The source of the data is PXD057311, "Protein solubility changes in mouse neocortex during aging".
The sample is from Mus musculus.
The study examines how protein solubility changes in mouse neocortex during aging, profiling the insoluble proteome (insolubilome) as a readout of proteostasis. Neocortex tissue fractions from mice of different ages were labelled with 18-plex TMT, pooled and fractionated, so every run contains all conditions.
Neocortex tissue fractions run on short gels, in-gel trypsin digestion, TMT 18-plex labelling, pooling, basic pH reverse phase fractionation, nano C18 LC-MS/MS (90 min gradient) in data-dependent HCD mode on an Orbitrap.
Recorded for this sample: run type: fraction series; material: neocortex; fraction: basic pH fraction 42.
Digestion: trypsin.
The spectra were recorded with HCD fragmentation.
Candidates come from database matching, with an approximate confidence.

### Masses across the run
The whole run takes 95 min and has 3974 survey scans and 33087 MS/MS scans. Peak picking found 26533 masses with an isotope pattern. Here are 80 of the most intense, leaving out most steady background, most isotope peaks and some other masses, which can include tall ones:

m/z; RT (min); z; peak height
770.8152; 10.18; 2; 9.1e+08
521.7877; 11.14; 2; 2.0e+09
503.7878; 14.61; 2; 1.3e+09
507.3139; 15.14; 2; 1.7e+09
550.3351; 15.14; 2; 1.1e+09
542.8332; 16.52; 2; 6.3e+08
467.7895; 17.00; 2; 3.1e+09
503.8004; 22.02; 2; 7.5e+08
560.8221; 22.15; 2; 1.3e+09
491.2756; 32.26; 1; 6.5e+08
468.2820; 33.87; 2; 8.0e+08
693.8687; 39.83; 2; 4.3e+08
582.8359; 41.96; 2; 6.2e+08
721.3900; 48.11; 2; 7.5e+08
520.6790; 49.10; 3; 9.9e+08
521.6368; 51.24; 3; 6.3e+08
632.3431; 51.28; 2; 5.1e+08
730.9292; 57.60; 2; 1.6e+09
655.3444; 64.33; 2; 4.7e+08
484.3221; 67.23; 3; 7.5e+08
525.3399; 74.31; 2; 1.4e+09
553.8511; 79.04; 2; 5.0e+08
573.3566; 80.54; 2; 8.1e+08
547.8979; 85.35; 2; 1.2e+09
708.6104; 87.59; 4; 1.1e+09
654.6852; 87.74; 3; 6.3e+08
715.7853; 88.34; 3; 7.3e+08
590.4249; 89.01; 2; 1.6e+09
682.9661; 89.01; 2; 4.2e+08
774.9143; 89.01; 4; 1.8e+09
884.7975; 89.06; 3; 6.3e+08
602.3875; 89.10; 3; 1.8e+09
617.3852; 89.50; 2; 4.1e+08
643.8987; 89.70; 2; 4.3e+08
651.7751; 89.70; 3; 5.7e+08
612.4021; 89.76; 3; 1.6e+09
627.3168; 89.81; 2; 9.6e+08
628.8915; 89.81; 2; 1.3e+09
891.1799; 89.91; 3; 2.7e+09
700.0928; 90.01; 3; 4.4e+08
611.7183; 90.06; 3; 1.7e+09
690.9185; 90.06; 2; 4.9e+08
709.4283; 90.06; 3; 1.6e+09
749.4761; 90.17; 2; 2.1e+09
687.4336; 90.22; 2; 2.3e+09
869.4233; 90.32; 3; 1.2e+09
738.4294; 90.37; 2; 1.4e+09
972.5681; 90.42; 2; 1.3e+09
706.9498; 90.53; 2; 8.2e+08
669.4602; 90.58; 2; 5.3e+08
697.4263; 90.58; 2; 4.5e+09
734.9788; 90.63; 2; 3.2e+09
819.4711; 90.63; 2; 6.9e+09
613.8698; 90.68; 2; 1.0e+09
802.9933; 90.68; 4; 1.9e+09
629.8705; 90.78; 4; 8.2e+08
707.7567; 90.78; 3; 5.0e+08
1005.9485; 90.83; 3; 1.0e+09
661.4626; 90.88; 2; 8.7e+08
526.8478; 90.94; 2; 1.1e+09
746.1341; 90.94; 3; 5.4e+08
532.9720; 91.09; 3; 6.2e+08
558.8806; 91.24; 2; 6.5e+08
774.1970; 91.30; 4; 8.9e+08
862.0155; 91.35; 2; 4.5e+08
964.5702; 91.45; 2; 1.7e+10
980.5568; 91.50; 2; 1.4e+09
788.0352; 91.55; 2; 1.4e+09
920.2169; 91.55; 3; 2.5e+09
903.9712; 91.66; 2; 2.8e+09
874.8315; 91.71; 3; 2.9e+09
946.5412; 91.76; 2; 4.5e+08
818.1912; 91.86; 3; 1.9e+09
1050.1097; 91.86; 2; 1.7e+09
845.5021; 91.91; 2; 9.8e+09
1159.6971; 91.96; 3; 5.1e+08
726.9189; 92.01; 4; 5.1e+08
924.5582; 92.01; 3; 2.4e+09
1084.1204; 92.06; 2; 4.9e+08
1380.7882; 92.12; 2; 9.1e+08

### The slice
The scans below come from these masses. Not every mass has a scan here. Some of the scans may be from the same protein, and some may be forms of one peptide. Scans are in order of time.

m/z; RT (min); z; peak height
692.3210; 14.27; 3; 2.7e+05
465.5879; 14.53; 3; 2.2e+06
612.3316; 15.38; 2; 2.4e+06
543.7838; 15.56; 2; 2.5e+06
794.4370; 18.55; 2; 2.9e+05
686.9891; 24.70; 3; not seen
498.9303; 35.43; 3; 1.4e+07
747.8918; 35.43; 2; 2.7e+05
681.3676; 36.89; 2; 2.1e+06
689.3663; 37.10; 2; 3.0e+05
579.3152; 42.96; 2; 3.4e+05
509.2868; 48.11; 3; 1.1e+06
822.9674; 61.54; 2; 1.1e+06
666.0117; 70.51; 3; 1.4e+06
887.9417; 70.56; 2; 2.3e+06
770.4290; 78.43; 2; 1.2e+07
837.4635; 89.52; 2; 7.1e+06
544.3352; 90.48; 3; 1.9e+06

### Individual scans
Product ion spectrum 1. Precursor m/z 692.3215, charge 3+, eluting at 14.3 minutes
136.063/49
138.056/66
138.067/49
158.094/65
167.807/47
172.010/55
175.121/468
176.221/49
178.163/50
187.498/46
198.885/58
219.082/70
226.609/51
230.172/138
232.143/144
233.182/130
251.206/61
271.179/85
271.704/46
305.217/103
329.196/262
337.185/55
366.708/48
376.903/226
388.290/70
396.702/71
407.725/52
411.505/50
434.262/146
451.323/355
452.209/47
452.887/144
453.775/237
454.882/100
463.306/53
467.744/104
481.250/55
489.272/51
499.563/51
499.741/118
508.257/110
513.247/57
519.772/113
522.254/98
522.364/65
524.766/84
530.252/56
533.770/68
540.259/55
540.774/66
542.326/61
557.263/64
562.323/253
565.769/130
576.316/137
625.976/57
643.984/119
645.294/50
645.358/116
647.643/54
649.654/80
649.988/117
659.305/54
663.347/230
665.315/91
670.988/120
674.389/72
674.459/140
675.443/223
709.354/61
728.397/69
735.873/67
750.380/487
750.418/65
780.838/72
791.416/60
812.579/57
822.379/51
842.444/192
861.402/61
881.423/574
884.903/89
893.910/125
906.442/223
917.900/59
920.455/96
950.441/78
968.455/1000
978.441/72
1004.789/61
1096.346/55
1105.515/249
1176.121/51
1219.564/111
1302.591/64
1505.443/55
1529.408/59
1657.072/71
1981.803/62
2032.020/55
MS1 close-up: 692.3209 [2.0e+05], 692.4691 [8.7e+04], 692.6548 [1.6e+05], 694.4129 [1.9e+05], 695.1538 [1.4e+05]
Leading candidate: (+304.21)-EQM(+15.99)M(+15.99)NHSMSSGSGSLR [99%]
Ions assigned: 968.455 = y10, 881.423 = y9, 750.380 = y8, 175.121 = y1, 562.323 = b2, 1105.515 = y11, 663.347 = y7, 906.442 = b5-CH4SO, 434.262 = b1, 576.316 = y6, 670.988 = prec-CH4SO+++, 645.358 = b3-CH4SO, 1219.564 = y12, 305.217 = tag ion, 271.179 = y2-NH3, 950.441 = y10-H2O, 158.094 = y1-NH3, 1302.591 = y13-CH4SO, 709.354 = b3

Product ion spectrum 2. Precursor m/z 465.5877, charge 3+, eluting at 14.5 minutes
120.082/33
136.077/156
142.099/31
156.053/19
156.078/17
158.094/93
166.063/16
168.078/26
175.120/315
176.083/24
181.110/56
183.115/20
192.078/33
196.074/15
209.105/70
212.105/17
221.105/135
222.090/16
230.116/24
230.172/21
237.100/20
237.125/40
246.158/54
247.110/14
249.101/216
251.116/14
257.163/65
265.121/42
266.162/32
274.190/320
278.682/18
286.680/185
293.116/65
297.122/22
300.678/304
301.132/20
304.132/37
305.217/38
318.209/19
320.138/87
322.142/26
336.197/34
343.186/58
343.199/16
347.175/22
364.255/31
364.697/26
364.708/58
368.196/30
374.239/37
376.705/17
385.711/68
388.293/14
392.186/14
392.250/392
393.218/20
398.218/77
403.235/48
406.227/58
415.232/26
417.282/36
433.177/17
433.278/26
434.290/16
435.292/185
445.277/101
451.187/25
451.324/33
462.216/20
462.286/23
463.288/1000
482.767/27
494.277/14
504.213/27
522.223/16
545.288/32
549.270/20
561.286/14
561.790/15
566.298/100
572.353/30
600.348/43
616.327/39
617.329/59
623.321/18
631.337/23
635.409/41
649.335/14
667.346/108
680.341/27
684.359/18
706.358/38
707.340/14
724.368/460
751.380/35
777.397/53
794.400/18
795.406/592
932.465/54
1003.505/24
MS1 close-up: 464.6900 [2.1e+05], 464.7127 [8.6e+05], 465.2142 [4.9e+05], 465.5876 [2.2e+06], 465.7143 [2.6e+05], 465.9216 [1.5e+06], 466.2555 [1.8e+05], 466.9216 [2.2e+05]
Leading candidate: (+304.21)-SAHAGTYEVR [99%]
Ions assigned: 463.288 = b2, 795.406 = y7, 724.368 = y6, 392.250 = b1, 274.190 = y2, 175.120 = y1, 300.678 = b3++, 435.292 = a2, 136.077 = immonium Y, 667.346 = y5, 445.277 = b2-H2O, 566.298 = y4, 158.094 = y1-NH3, 209.105 = int AH, 257.163 = y2-NH3, 293.116 = int YE, 406.227 = b6-H2O++, 364.708 = b5++, 181.110 = int AH-CO, 932.465 = y8, 777.397 = y7-H2O, 403.235 = y3, 600.348 = b3, 265.121 = int TY, 237.125 = int TY-CO, 305.217 = tag ion, 706.358 = y6-H2O, 304.132 = int GTY-H2O, 336.197 = b4++, 364.255 = a1, 572.353 = a3, 322.142 = int GTY, 415.232 = b6++, 451.187 = int GTYE, 230.116 = int AGT, 1003.505 = y9, 549.270 = y4-NH3, 212.105 = int AGT-H2O, 561.790 = b8++ isotope, 649.335 = y5-H2O, 247.110 = int TY-H2O, 392.186 = int YEV, 561.286 = b8++, 707.340 = y6-NH3

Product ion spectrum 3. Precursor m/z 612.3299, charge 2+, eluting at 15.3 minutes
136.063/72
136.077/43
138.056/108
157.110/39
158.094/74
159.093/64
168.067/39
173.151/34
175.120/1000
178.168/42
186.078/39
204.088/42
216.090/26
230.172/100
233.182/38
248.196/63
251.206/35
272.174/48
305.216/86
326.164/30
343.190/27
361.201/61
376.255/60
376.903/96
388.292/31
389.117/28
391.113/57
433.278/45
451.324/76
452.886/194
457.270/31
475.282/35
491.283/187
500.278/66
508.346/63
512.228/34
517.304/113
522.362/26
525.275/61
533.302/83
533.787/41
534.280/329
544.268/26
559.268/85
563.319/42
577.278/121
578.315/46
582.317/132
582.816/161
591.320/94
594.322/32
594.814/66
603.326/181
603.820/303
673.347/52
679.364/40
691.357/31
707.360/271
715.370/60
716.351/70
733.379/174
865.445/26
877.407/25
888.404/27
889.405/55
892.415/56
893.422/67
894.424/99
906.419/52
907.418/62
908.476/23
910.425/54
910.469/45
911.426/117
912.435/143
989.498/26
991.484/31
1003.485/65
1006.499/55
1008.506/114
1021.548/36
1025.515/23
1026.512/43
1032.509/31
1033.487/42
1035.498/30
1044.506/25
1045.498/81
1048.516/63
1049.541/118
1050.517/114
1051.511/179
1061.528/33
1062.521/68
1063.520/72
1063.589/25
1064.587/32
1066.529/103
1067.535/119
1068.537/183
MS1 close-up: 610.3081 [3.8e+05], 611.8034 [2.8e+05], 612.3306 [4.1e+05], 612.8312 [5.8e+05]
Leading candidate: (+304.21)-ADSEWRR [95%]
Ions assigned: 175.120 = y1, 603.820 = prec-NH3++, 707.360 = b4, 491.283 = b2, 603.326 = prec-H2O++, 733.379 = y5, 1049.541 = b6, 517.304 = y3, 305.216 = tag ion, 559.268 = int SEWR, 158.094 = y1-NH3, 716.351 = y5-NH3, 500.278 = y3-NH3, 159.093 = immonium W, 525.275 = b6++, 715.370 = y5-H2O, 376.255 = b1, 578.315 = b3, 679.364 = a4, 157.110 = y1-H2O, 1021.548 = a6, 1032.509 = b6-NH3

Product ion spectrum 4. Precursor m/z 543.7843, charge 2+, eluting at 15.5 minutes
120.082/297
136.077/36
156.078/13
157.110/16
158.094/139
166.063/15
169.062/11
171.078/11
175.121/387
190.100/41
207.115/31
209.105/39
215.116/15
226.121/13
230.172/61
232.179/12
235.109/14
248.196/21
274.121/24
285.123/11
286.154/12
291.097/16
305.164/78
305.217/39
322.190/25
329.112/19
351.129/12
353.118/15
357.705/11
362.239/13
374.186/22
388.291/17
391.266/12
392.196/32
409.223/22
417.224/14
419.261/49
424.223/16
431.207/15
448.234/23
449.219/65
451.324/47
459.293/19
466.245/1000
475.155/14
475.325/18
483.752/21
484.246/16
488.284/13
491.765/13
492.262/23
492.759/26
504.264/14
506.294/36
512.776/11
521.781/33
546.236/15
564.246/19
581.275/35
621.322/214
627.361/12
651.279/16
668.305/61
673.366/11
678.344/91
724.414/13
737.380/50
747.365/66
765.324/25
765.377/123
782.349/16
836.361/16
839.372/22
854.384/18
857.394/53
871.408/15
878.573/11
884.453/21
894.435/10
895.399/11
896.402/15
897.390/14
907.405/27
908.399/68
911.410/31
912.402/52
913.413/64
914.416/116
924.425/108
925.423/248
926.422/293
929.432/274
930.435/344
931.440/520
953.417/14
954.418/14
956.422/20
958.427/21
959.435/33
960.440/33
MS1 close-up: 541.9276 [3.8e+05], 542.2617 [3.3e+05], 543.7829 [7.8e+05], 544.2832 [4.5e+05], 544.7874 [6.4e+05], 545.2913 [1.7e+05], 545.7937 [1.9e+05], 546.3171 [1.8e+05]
Leading candidate: (+304.21)-NSDGSFR [99%]
Ions assigned: 466.245 = y4, 175.121 = y1, 120.082 = immonium F, 621.322 = b3, 158.094 = y1-NH3, 765.377 = b5, 678.344 = b4, 305.164 = y2-NH3, 747.365 = b5-H2O, 449.219 = y4-NH3, 668.305 = y6, 737.380 = a5, 419.261 = b1, 305.217 = tag ion, 506.294 = b2, 581.275 = y5, 392.196 = y3-NH3, 207.115 = int SF-CO, 322.190 = y2, 448.234 = y4-H2O, 409.223 = y3, 564.246 = y5-NH3, 651.279 = y6-NH3, 157.110 = y1-H2O, 235.109 = int SF, 488.284 = b2-H2O, 391.266 = a1, 894.435 = b6-H2O

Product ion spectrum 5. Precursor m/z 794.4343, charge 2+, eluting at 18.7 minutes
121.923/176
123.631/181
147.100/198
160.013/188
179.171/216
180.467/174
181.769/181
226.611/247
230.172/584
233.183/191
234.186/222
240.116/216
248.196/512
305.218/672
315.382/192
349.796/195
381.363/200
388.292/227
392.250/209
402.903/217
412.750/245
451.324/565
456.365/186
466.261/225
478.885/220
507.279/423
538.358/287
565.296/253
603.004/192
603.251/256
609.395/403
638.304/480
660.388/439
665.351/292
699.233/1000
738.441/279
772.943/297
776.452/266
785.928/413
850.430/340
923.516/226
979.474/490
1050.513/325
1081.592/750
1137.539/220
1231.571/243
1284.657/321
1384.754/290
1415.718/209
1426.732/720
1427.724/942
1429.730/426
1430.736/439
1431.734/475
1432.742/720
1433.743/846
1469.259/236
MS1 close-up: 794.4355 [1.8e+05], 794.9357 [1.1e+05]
Leading candidate: (+304.21)-SDGTGQEASK(+304.21) [99%]
Ions assigned: 1081.592 = y8, 305.218 = tag ion, 451.324 = y1, 979.474 = b7, 507.279 = b2, 785.928 = prec-NH3++, 609.395 = y3, 850.430 = b6, 1050.513 = b8, 665.351 = b4, 538.358 = y2, 738.441 = y4, 923.516 = y6, 1137.539 = b9, 392.250 = b1

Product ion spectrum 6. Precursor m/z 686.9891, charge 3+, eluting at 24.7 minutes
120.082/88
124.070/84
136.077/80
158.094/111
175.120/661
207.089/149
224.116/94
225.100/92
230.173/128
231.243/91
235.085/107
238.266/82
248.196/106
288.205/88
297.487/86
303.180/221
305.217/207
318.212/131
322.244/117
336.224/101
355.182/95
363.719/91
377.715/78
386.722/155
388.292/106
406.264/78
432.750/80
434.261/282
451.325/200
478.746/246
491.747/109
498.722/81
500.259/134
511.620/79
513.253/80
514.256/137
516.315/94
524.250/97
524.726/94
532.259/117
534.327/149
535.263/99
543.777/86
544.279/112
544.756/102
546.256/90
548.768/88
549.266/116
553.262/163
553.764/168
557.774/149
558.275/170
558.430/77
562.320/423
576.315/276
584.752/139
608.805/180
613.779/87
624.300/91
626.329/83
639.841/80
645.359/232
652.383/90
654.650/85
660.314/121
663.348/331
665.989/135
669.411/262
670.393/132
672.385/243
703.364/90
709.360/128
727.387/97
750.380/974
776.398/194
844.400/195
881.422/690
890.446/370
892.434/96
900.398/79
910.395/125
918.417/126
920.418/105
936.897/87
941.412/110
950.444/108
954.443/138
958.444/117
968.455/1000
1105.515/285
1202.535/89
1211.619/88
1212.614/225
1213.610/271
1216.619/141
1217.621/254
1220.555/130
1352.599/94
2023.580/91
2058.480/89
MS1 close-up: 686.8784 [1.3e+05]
Compared with scan 1, the neutral mass is about 16.00 Da lighter. Shared peaks include scan 1's b3, y1, y6, y7, y8, y9, y10 and y11.
Leading candidate: (+304.21)-EQM(+15.99)MNHSMSSGSGSLR [99%]
Ions assigned: 968.455 = y10, 750.380 = y8, 881.422 = y9, 175.120 = y1, 562.320 = b2, 890.446 = b5-CH4SO, 663.348 = y7, 1105.515 = y11, 434.261 = b1, 576.315 = y6, 645.359 = b3-CH4SO, 305.217 = tag ion, 776.398 = b4-CH4SO, 553.764 = y11++ isotope, 553.262 = y11++, 534.327 = a2, 954.443 = b5, 709.360 = b3, 158.094 = y1-NH3, 950.444 = y10-H2O, 546.256 = b6++, 1202.535 = y12-NH3, 288.205 = y2, 406.264 = a1

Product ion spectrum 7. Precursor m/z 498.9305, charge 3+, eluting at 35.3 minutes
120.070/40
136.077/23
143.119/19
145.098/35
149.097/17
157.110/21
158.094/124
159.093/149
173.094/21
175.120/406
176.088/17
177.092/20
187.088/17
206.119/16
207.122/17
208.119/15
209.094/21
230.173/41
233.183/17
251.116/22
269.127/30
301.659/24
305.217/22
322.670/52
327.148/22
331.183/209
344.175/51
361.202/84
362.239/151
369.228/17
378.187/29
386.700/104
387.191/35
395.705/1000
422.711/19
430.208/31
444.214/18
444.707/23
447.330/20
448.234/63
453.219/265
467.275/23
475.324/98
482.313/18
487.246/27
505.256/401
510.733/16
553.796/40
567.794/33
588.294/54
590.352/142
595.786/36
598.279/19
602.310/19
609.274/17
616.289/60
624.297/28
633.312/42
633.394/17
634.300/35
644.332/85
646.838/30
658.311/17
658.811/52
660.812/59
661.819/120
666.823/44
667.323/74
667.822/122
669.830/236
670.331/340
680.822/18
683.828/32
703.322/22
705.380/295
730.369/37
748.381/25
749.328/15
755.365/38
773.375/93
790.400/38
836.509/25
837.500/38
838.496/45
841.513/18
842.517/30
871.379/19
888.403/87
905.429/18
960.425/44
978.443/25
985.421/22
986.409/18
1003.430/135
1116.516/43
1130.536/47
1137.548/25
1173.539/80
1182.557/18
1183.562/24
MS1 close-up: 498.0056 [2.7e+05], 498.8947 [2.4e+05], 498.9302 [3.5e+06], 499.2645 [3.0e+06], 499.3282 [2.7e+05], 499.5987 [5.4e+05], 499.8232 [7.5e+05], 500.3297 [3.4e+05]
Leading candidate: (+304.21)-GLDDERGSWR [99%]
Ions assigned: 395.705 = y6++, 175.120 = y1, 505.256 = y4, 705.380 = b4, 453.219 = y7++, 331.183 = y5++, 362.239 = b1, 159.093 = immonium W, 590.352 = b3, 1003.430 = y8-NH3, 158.094 = y1-NH3, 386.700 = y6-H2O++, 475.324 = b2, 773.375 = y6-NH3, 888.403 = y7-NH3, 644.332 = y5-NH3, 361.202 = y2, 448.234 = y3, 322.670 = y5-NH3++, 344.175 = y2-NH3, 1116.516 = y9-NH3, 790.400 = y6, 387.191 = y6-NH3++, 567.794 = b8++, 430.208 = int ERGS, 487.246 = y4-H2O, 444.707 = y7-NH3++, 305.217 = tag ion, 157.110 = y1-H2O, 447.330 = a2, 905.429 = y7, 444.214 = y7-H2O++, 510.733 = y8++

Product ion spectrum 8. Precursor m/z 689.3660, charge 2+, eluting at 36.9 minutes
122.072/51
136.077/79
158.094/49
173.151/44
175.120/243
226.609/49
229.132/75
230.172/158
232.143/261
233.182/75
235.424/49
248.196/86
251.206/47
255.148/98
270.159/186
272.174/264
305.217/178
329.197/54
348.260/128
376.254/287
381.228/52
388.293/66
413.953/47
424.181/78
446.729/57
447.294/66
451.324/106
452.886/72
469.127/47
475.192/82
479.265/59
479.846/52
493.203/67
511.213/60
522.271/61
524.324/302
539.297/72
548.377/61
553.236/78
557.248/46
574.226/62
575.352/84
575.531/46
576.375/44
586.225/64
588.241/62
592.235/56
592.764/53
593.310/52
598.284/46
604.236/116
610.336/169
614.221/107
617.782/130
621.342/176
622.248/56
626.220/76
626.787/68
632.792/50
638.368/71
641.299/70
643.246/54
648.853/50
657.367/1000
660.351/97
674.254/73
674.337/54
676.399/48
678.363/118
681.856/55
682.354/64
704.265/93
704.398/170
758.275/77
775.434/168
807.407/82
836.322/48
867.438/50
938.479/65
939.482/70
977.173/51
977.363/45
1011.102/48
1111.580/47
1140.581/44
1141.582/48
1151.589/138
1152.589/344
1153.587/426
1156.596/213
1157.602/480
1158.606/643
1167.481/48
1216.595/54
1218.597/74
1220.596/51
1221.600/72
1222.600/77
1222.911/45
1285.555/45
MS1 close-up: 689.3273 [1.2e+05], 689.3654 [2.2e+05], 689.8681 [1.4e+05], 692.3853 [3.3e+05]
Leading candidate: (+304.21)-AAQEAPSM(+15.99)PR [90%]
Ions assigned: 657.367 = prec-CH4SO++, 376.254 = b1, 272.174 = y2, 175.120 = y1, 305.217 = tag ion, 704.398 = b4, 610.336 = y6-CH4SO, 775.434 = b5, 348.260 = a1, 255.148 = y2-NH3, 575.352 = b3, 539.297 = y5-CH4SO, 939.482 = y9-CH4SO isotope, 447.294 = b2, 938.479 = y9-CH4SO, 674.337 = y6, 867.438 = y8-CH4SO, 158.094 = y1-NH3, 676.399 = a4

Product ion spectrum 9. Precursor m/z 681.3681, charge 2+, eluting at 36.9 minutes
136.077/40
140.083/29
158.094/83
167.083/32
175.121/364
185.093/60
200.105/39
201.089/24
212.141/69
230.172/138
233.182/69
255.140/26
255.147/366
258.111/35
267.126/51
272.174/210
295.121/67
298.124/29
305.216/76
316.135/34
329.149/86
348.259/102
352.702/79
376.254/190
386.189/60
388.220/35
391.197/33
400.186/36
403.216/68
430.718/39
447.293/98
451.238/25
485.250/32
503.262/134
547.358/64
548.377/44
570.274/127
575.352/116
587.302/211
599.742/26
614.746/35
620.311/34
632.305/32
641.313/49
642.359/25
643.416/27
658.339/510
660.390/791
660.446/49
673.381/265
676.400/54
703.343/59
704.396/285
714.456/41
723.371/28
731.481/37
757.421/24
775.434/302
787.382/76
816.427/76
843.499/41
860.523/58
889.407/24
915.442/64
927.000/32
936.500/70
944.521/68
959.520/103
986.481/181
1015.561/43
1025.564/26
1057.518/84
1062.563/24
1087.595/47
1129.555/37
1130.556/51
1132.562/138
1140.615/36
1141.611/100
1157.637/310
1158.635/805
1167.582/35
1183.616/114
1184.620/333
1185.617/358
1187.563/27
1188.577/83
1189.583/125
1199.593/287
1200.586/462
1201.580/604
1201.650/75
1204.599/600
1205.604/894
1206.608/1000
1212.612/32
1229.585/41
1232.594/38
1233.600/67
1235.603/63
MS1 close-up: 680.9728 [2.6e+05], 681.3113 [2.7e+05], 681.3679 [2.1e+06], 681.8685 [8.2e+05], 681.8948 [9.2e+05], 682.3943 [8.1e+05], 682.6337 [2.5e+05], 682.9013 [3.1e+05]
Relative to scan 8, the neutral mass is about 16.00 Da lighter. Shared peaks include that scan's b1, b2, b3, b4, b5, y1 and y2. Shifted by that mass: that scan's y6 to 658.339.
Leading candidate: (+304.21)-AAQEAPSMPR [99%]
Ions assigned: 658.339 = y6, 255.147 = y2-NH3, 175.121 = y1, 775.434 = b5, 704.396 = b4, 587.302 = y5, 272.174 = y2, 376.254 = b1, 986.481 = y9, 570.274 = y5-NH3, 575.352 = b3, 959.520 = b7, 348.259 = a1, 447.293 = b2, 329.149 = int AQE, 158.094 = y1-NH3, 787.382 = y7, 305.216 = tag ion, 403.216 = y3, 547.358 = a3, 915.442 = y8, 386.189 = y3-NH3, 676.400 = a4, 641.313 = y6-NH3, 400.186 = int AQEA, 316.135 = int PSM, 298.124 = int PSM-H2O, 757.421 = b5-H2O

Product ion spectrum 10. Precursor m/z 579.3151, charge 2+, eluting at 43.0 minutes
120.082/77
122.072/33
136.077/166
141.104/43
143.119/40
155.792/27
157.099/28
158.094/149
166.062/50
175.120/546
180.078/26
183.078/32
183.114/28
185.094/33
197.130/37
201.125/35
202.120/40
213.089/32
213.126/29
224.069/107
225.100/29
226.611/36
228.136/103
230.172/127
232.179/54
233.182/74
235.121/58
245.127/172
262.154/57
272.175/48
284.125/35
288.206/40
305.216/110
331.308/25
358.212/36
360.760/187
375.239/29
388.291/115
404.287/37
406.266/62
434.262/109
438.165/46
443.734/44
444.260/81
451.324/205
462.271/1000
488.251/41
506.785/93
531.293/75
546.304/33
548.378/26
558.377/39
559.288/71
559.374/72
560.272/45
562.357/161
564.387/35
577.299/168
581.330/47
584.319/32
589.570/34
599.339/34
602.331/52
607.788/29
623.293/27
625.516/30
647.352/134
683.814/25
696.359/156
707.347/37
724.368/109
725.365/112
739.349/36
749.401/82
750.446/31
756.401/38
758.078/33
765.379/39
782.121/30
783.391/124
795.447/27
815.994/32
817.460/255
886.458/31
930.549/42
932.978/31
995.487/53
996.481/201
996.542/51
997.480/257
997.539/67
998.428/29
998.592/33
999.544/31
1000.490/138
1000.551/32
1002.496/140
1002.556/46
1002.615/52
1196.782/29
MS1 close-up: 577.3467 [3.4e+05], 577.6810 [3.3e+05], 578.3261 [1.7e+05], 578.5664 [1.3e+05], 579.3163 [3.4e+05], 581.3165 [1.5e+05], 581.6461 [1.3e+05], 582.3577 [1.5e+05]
Leading candidate: (+304.21)-EFDSISR [99%]
Ions assigned: 462.271 = y4, 175.120 = y1, 245.127 = y2-NH3, 577.299 = y5, 696.359 = b3, 158.094 = y1-NH3, 783.391 = b4, 305.216 = tag ion, 434.262 = b1, 724.368 = y6, 444.260 = y4-H2O, 120.082 = immonium F, 559.288 = y5-H2O, 406.266 = a1, 262.154 = y2, 581.330 = b2, 560.272 = y5-NH3, 765.379 = b4-H2O, 707.347 = y6-NH3, 358.212 = y3-NH3, 375.239 = y3

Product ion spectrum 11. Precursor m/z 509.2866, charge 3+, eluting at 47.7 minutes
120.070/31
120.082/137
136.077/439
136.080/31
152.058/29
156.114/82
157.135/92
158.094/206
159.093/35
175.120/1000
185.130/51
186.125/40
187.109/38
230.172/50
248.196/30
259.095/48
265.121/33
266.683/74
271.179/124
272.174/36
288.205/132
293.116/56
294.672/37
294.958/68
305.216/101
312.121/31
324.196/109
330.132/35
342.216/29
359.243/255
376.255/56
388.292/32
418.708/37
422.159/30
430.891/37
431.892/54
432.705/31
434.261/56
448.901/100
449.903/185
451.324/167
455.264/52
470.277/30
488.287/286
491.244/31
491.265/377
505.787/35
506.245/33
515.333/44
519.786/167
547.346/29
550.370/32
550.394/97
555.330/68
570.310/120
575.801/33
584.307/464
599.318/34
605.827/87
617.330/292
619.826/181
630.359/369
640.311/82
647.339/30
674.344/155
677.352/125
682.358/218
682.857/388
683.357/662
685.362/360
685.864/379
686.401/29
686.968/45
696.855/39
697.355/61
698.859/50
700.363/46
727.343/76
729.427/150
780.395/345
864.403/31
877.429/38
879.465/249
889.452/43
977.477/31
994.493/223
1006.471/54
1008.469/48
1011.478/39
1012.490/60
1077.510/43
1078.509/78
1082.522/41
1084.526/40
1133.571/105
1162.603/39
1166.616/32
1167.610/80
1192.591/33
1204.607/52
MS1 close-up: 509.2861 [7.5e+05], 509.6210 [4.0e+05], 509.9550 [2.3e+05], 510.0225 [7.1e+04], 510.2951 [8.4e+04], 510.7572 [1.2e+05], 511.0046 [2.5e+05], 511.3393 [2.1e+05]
Leading candidate: (+304.21)-ARDVYEEAIR [99%]
Ions assigned: 175.120 = y1, 584.307 = b7++, 136.077 = immonium Y, 630.359 = b3-NH3, 780.395 = y6, 617.330 = y5, 488.287 = y4, 359.243 = y3, 879.465 = y7, 994.493 = y8, 158.094 = y1-NH3, 619.826 = b8++, 519.786 = b6++, 729.427 = b4-NH3, 288.205 = y2, 271.179 = y2-NH3, 324.196 = b3++, 1133.571 = y9-NH3, 305.216 = tag ion, 157.135 = int AI-CO, 1167.610 = b7, 266.683 = b2++, 293.116 = int YE, 376.255 = b1, 455.264 = b5++, 185.130 = int AI, 259.095 = int EE, 515.333 = b2-NH3, 330.132 = int EEA, 599.318 = y5-H2O, 265.121 = int YE-CO, 575.801 = y9++, 312.121 = int EEA-H2O, 422.159 = int YEE, 470.277 = y4-H2O, 342.216 = y3-NH3

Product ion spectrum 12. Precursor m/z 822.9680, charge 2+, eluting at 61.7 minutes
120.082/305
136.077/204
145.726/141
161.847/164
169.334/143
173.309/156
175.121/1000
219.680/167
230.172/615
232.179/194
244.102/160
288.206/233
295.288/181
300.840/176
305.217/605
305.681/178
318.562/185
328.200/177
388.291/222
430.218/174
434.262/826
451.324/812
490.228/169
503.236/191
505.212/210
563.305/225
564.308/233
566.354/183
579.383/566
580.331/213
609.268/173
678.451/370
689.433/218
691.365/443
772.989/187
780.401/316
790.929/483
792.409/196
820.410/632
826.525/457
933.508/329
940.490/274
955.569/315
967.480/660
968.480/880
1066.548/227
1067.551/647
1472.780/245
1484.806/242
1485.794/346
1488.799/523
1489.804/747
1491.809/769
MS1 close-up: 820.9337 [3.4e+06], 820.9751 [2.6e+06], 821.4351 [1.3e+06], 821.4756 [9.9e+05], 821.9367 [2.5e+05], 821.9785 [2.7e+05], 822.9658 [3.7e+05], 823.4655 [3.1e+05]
Leading candidate: (+304.21)-EEQEFVQK(+304.21) [99%]
Ions assigned: 434.262 = b1, 451.324 = y1, 967.480 = b5, 820.410 = b4, 305.217 = tag ion, 579.383 = y2, 691.365 = b3, 678.451 = y3, 120.082 = immonium F, 1066.548 = b6, 563.305 = b2, 792.409 = a4

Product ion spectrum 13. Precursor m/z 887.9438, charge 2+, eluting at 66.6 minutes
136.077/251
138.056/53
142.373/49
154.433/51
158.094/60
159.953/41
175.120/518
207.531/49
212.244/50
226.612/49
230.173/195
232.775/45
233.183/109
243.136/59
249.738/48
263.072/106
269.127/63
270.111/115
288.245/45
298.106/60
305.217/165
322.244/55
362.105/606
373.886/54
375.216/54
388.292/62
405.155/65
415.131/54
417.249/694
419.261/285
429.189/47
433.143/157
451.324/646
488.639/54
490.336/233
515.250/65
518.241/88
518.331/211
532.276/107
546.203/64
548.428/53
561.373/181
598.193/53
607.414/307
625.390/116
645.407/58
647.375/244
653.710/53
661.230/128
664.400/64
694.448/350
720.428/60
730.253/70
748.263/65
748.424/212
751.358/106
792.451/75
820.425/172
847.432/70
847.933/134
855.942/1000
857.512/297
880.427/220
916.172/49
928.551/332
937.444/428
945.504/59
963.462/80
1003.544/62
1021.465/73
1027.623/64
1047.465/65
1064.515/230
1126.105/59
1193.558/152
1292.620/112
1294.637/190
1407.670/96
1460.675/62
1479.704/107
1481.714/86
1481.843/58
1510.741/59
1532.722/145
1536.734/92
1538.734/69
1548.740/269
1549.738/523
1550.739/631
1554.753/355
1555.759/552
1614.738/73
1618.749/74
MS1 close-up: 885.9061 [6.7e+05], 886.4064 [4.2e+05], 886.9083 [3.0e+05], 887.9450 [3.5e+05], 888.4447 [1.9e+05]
Leading candidate: (+42.01)-GDM(+15.99)ANNSVAYSGVK(+304.21) [99%]
Ions assigned: 855.942 = prec-CH4SO++, 451.324 = y1, 362.105 = b3, 694.448 = y4, 928.551 = y6, 607.414 = y3, 857.512 = y5, 136.077 = immonium Y, 305.217 = tag ion, 433.143 = b4, 661.230 = b6, 730.253 = b7-H2O, 748.263 = b7, 1027.623 = y7, 298.106 = b3-CH4SO, 415.131 = b4-H2O
Apparently also in the isolation window: (+304.21)-NVETM(+15.99)NYADIER (2+, m/z 887.94): 175.120 = y1, 417.249 = y3, 518.331 = b2, 532.276 = y4, 647.375 = b3, 748.424 = b4, 880.427 = y7

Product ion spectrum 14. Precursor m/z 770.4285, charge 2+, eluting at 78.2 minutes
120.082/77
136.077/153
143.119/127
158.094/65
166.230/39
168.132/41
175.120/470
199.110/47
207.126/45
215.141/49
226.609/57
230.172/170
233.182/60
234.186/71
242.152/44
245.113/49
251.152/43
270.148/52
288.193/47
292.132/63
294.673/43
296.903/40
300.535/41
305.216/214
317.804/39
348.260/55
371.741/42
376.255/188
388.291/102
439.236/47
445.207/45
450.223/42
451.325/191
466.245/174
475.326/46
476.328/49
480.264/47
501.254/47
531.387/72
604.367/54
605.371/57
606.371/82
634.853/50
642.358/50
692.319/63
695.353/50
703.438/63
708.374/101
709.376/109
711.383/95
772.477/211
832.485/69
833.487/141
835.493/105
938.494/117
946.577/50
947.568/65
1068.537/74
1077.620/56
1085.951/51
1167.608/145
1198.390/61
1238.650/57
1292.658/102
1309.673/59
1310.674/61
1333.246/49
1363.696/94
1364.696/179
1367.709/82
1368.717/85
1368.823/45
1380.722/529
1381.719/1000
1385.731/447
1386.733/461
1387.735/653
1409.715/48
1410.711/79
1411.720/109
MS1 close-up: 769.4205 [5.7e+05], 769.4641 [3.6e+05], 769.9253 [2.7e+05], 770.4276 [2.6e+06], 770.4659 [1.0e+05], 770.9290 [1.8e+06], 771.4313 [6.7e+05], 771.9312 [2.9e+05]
Leading candidate: (+304.21)-AVEVELEYQR [99%]
Ions assigned: 175.120 = y1, 305.216 = tag ion, 376.255 = b1, 466.245 = y3, 136.077 = immonium Y, 708.374 = y5, 832.485 = b5, 158.094 = y1-NH3, 703.438 = b4, 348.260 = a1, 604.367 = b3, 475.326 = b2

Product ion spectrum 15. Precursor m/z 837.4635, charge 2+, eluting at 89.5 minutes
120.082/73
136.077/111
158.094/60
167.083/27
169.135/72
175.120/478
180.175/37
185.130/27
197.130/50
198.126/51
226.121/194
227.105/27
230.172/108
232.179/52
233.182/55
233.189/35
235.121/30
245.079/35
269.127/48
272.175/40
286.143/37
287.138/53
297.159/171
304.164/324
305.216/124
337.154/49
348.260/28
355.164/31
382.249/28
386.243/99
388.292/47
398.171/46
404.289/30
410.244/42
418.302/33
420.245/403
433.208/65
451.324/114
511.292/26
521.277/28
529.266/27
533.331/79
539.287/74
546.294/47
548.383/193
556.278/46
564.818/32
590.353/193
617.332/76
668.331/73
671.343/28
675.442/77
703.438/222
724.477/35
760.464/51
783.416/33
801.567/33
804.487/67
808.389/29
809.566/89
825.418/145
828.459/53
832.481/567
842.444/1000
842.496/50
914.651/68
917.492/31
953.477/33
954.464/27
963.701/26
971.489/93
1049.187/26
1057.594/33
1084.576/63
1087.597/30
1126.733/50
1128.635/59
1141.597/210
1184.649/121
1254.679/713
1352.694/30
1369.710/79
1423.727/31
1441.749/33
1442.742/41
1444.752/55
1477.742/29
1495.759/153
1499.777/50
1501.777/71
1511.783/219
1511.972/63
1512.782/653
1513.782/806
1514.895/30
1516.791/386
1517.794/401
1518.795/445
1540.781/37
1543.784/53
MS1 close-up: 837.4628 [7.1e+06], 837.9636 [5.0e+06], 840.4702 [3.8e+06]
Leading candidate: (+304.21)-DLGLEPQALEER [99%]
Ions assigned: 842.444 = y7, 1254.679 = y11, 832.481 = b5, 175.120 = y1, 420.245 = b1, 304.164 = y2, 703.438 = b4, 1141.597 = y10, 226.121 = int PQ, 590.353 = b3, 297.159 = int PQA, 825.418 = y7-NH3, 305.216 = tag ion, 971.489 = y8, 533.331 = b2, 675.442 = a4, 617.332 = y5, 539.287 = int PQALE, 668.331 = int PQALEE, 804.487 = a5, 433.208 = y3, 1084.576 = y9, 158.094 = y1-NH3, 1128.635 = b8, 287.138 = y2-NH3, 828.459 = prec-H2O++, 198.126 = int PQ-CO, 337.154 = int EPQ-H2O, 546.294 = y4, 410.244 = int PQAL, 953.477 = y8-H2O, 1057.594 = b7, 355.164 = int EPQ, 185.130 = int AL, 227.105 = int EP, 954.464 = y8-NH3, 529.266 = y4-NH3

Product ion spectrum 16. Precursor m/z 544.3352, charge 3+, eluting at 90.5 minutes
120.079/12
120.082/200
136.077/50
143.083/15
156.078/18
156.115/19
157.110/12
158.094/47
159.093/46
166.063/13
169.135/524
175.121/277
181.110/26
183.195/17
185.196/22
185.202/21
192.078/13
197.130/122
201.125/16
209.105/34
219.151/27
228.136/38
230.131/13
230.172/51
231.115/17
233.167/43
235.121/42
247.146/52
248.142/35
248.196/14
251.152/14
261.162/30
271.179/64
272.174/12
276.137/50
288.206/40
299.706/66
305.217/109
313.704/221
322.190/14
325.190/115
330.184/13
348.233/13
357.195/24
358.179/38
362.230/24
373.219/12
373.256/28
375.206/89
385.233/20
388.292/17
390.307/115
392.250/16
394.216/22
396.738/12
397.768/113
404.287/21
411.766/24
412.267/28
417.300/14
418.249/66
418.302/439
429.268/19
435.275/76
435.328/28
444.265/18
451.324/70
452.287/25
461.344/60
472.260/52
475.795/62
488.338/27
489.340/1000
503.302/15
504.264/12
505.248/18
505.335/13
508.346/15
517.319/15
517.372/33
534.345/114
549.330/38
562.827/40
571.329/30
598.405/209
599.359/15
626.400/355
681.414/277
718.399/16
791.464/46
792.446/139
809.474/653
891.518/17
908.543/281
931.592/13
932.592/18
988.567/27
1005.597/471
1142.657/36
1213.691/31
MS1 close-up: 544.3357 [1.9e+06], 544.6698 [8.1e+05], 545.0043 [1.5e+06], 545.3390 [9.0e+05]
Leading candidate: (+304.21)-LAHPVQFVFLR [99%]
Ions assigned: 489.340 = b2, 809.474 = y6, 169.135 = int PV-CO, 1005.597 = y8, 418.302 = b1, 626.400 = b3, 908.543 = y7, 175.121 = y1, 681.414 = y5, 313.704 = b3++, 598.405 = a3, 120.082 = immonium F, 792.446 = y6-NH3, 197.130 = int PV, 390.307 = a1, 325.190 = int PVQ, 534.345 = y4, 305.217 = tag ion, 375.206 = int VQF, 435.275 = y3, 418.249 = y3-NH3, 271.179 = y2-NH3, 475.795 = b6++, 461.344 = a2, 472.260 = int PVQF, 247.146 = int FV, 276.137 = int QF, 158.094 = y1-NH3, 233.167 = int FL-CO, 235.121 = int HP, 288.206 = y2, 228.136 = int VQ, 549.330 = b7++, 1142.657 = y9, 248.142 = int QF-CO, 209.105 = int AH, 1213.691 = y10, 261.162 = int FL, 571.329 = int PVQFV, 988.567 = y8-NH3, 219.151 = int FV-CO, 181.110 = int AH-CO, 411.766 = b5++, 362.230 = b4++, 394.216 = int FVF, 891.518 = y7-NH3, 718.399 = int PVQFVF, 503.302 = y8++, 517.319 = y4-NH3, 157.110 = y1-H2O

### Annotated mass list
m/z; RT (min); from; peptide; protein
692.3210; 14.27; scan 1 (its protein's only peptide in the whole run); (+304.21)-EQM(+15.99)M(+15.99)NHSMSSGSGSLR; Dlg2 (rests on one peptide)
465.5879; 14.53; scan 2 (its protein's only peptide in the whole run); (+304.21)-SAHAGTYEVR; Ssr4 (rests on one peptide)
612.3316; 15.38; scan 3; (+304.21)-ADSEWRR; Eif3a (or a close relative)
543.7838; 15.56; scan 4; (+304.21)-NSDGSFR; Atp2b1
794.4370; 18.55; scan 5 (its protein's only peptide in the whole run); (+304.21)-SDGTGQEASK(+304.21); Slc13a4 (rests on one peptide)
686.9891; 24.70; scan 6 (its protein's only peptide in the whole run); (+304.21)-EQM(+15.99)MNHSMSSGSGSLR; Dlg2 (rests on one peptide)
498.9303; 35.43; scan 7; (+304.21)-GLDDERGSWR; Eif3a
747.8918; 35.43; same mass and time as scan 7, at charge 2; (+304.21)-GLDDERGSWR; Eif3a
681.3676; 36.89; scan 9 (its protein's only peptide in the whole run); (+304.21)-AAQEAPSMPR; Ado (rests on one peptide)
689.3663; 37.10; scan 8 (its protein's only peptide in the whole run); (+304.21)-AAQEAPSM(+15.99)PR; Ado (rests on one peptide)
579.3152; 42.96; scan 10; (+304.21)-EFDSISR; Napb
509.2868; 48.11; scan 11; (+304.21)-ARDVYEEAIR; Xab2
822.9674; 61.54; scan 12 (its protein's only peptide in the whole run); (+304.21)-EEQEFVQK(+304.21); Slk (or a close relative) (rests on one peptide)
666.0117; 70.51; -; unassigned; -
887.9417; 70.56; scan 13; (+42.01)-GDM(+15.99)ANNSVAYSGVK(+304.21); Atp2b1
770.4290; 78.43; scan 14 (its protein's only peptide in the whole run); (+304.21)-AVEVELEYQR; Daam2 (rests on one peptide)
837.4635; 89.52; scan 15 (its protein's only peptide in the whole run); (+304.21)-DLGLEPQALEER; Pcdhga2 (rests on one peptide)
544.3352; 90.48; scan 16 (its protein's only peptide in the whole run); (+304.21)-LAHPVQFVFLR; Alg11 (rests on one peptide)

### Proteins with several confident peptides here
- Scans 3 and 7: 2 peptides of Eukaryotic translation initiation factor 3 subunit A (Eif3a, P23116). These scans cover residues 905-911 and 1021-1030 of its 1344 residues. 1 of the peptides could also come from a close relative.
- Scans 4 and 13: 2 peptides of Plasma membrane calcium-transporting ATPase 1 (Atp2b1, G5E829). These scans cover residues 2-15 and 591-597 of its 1220 residues.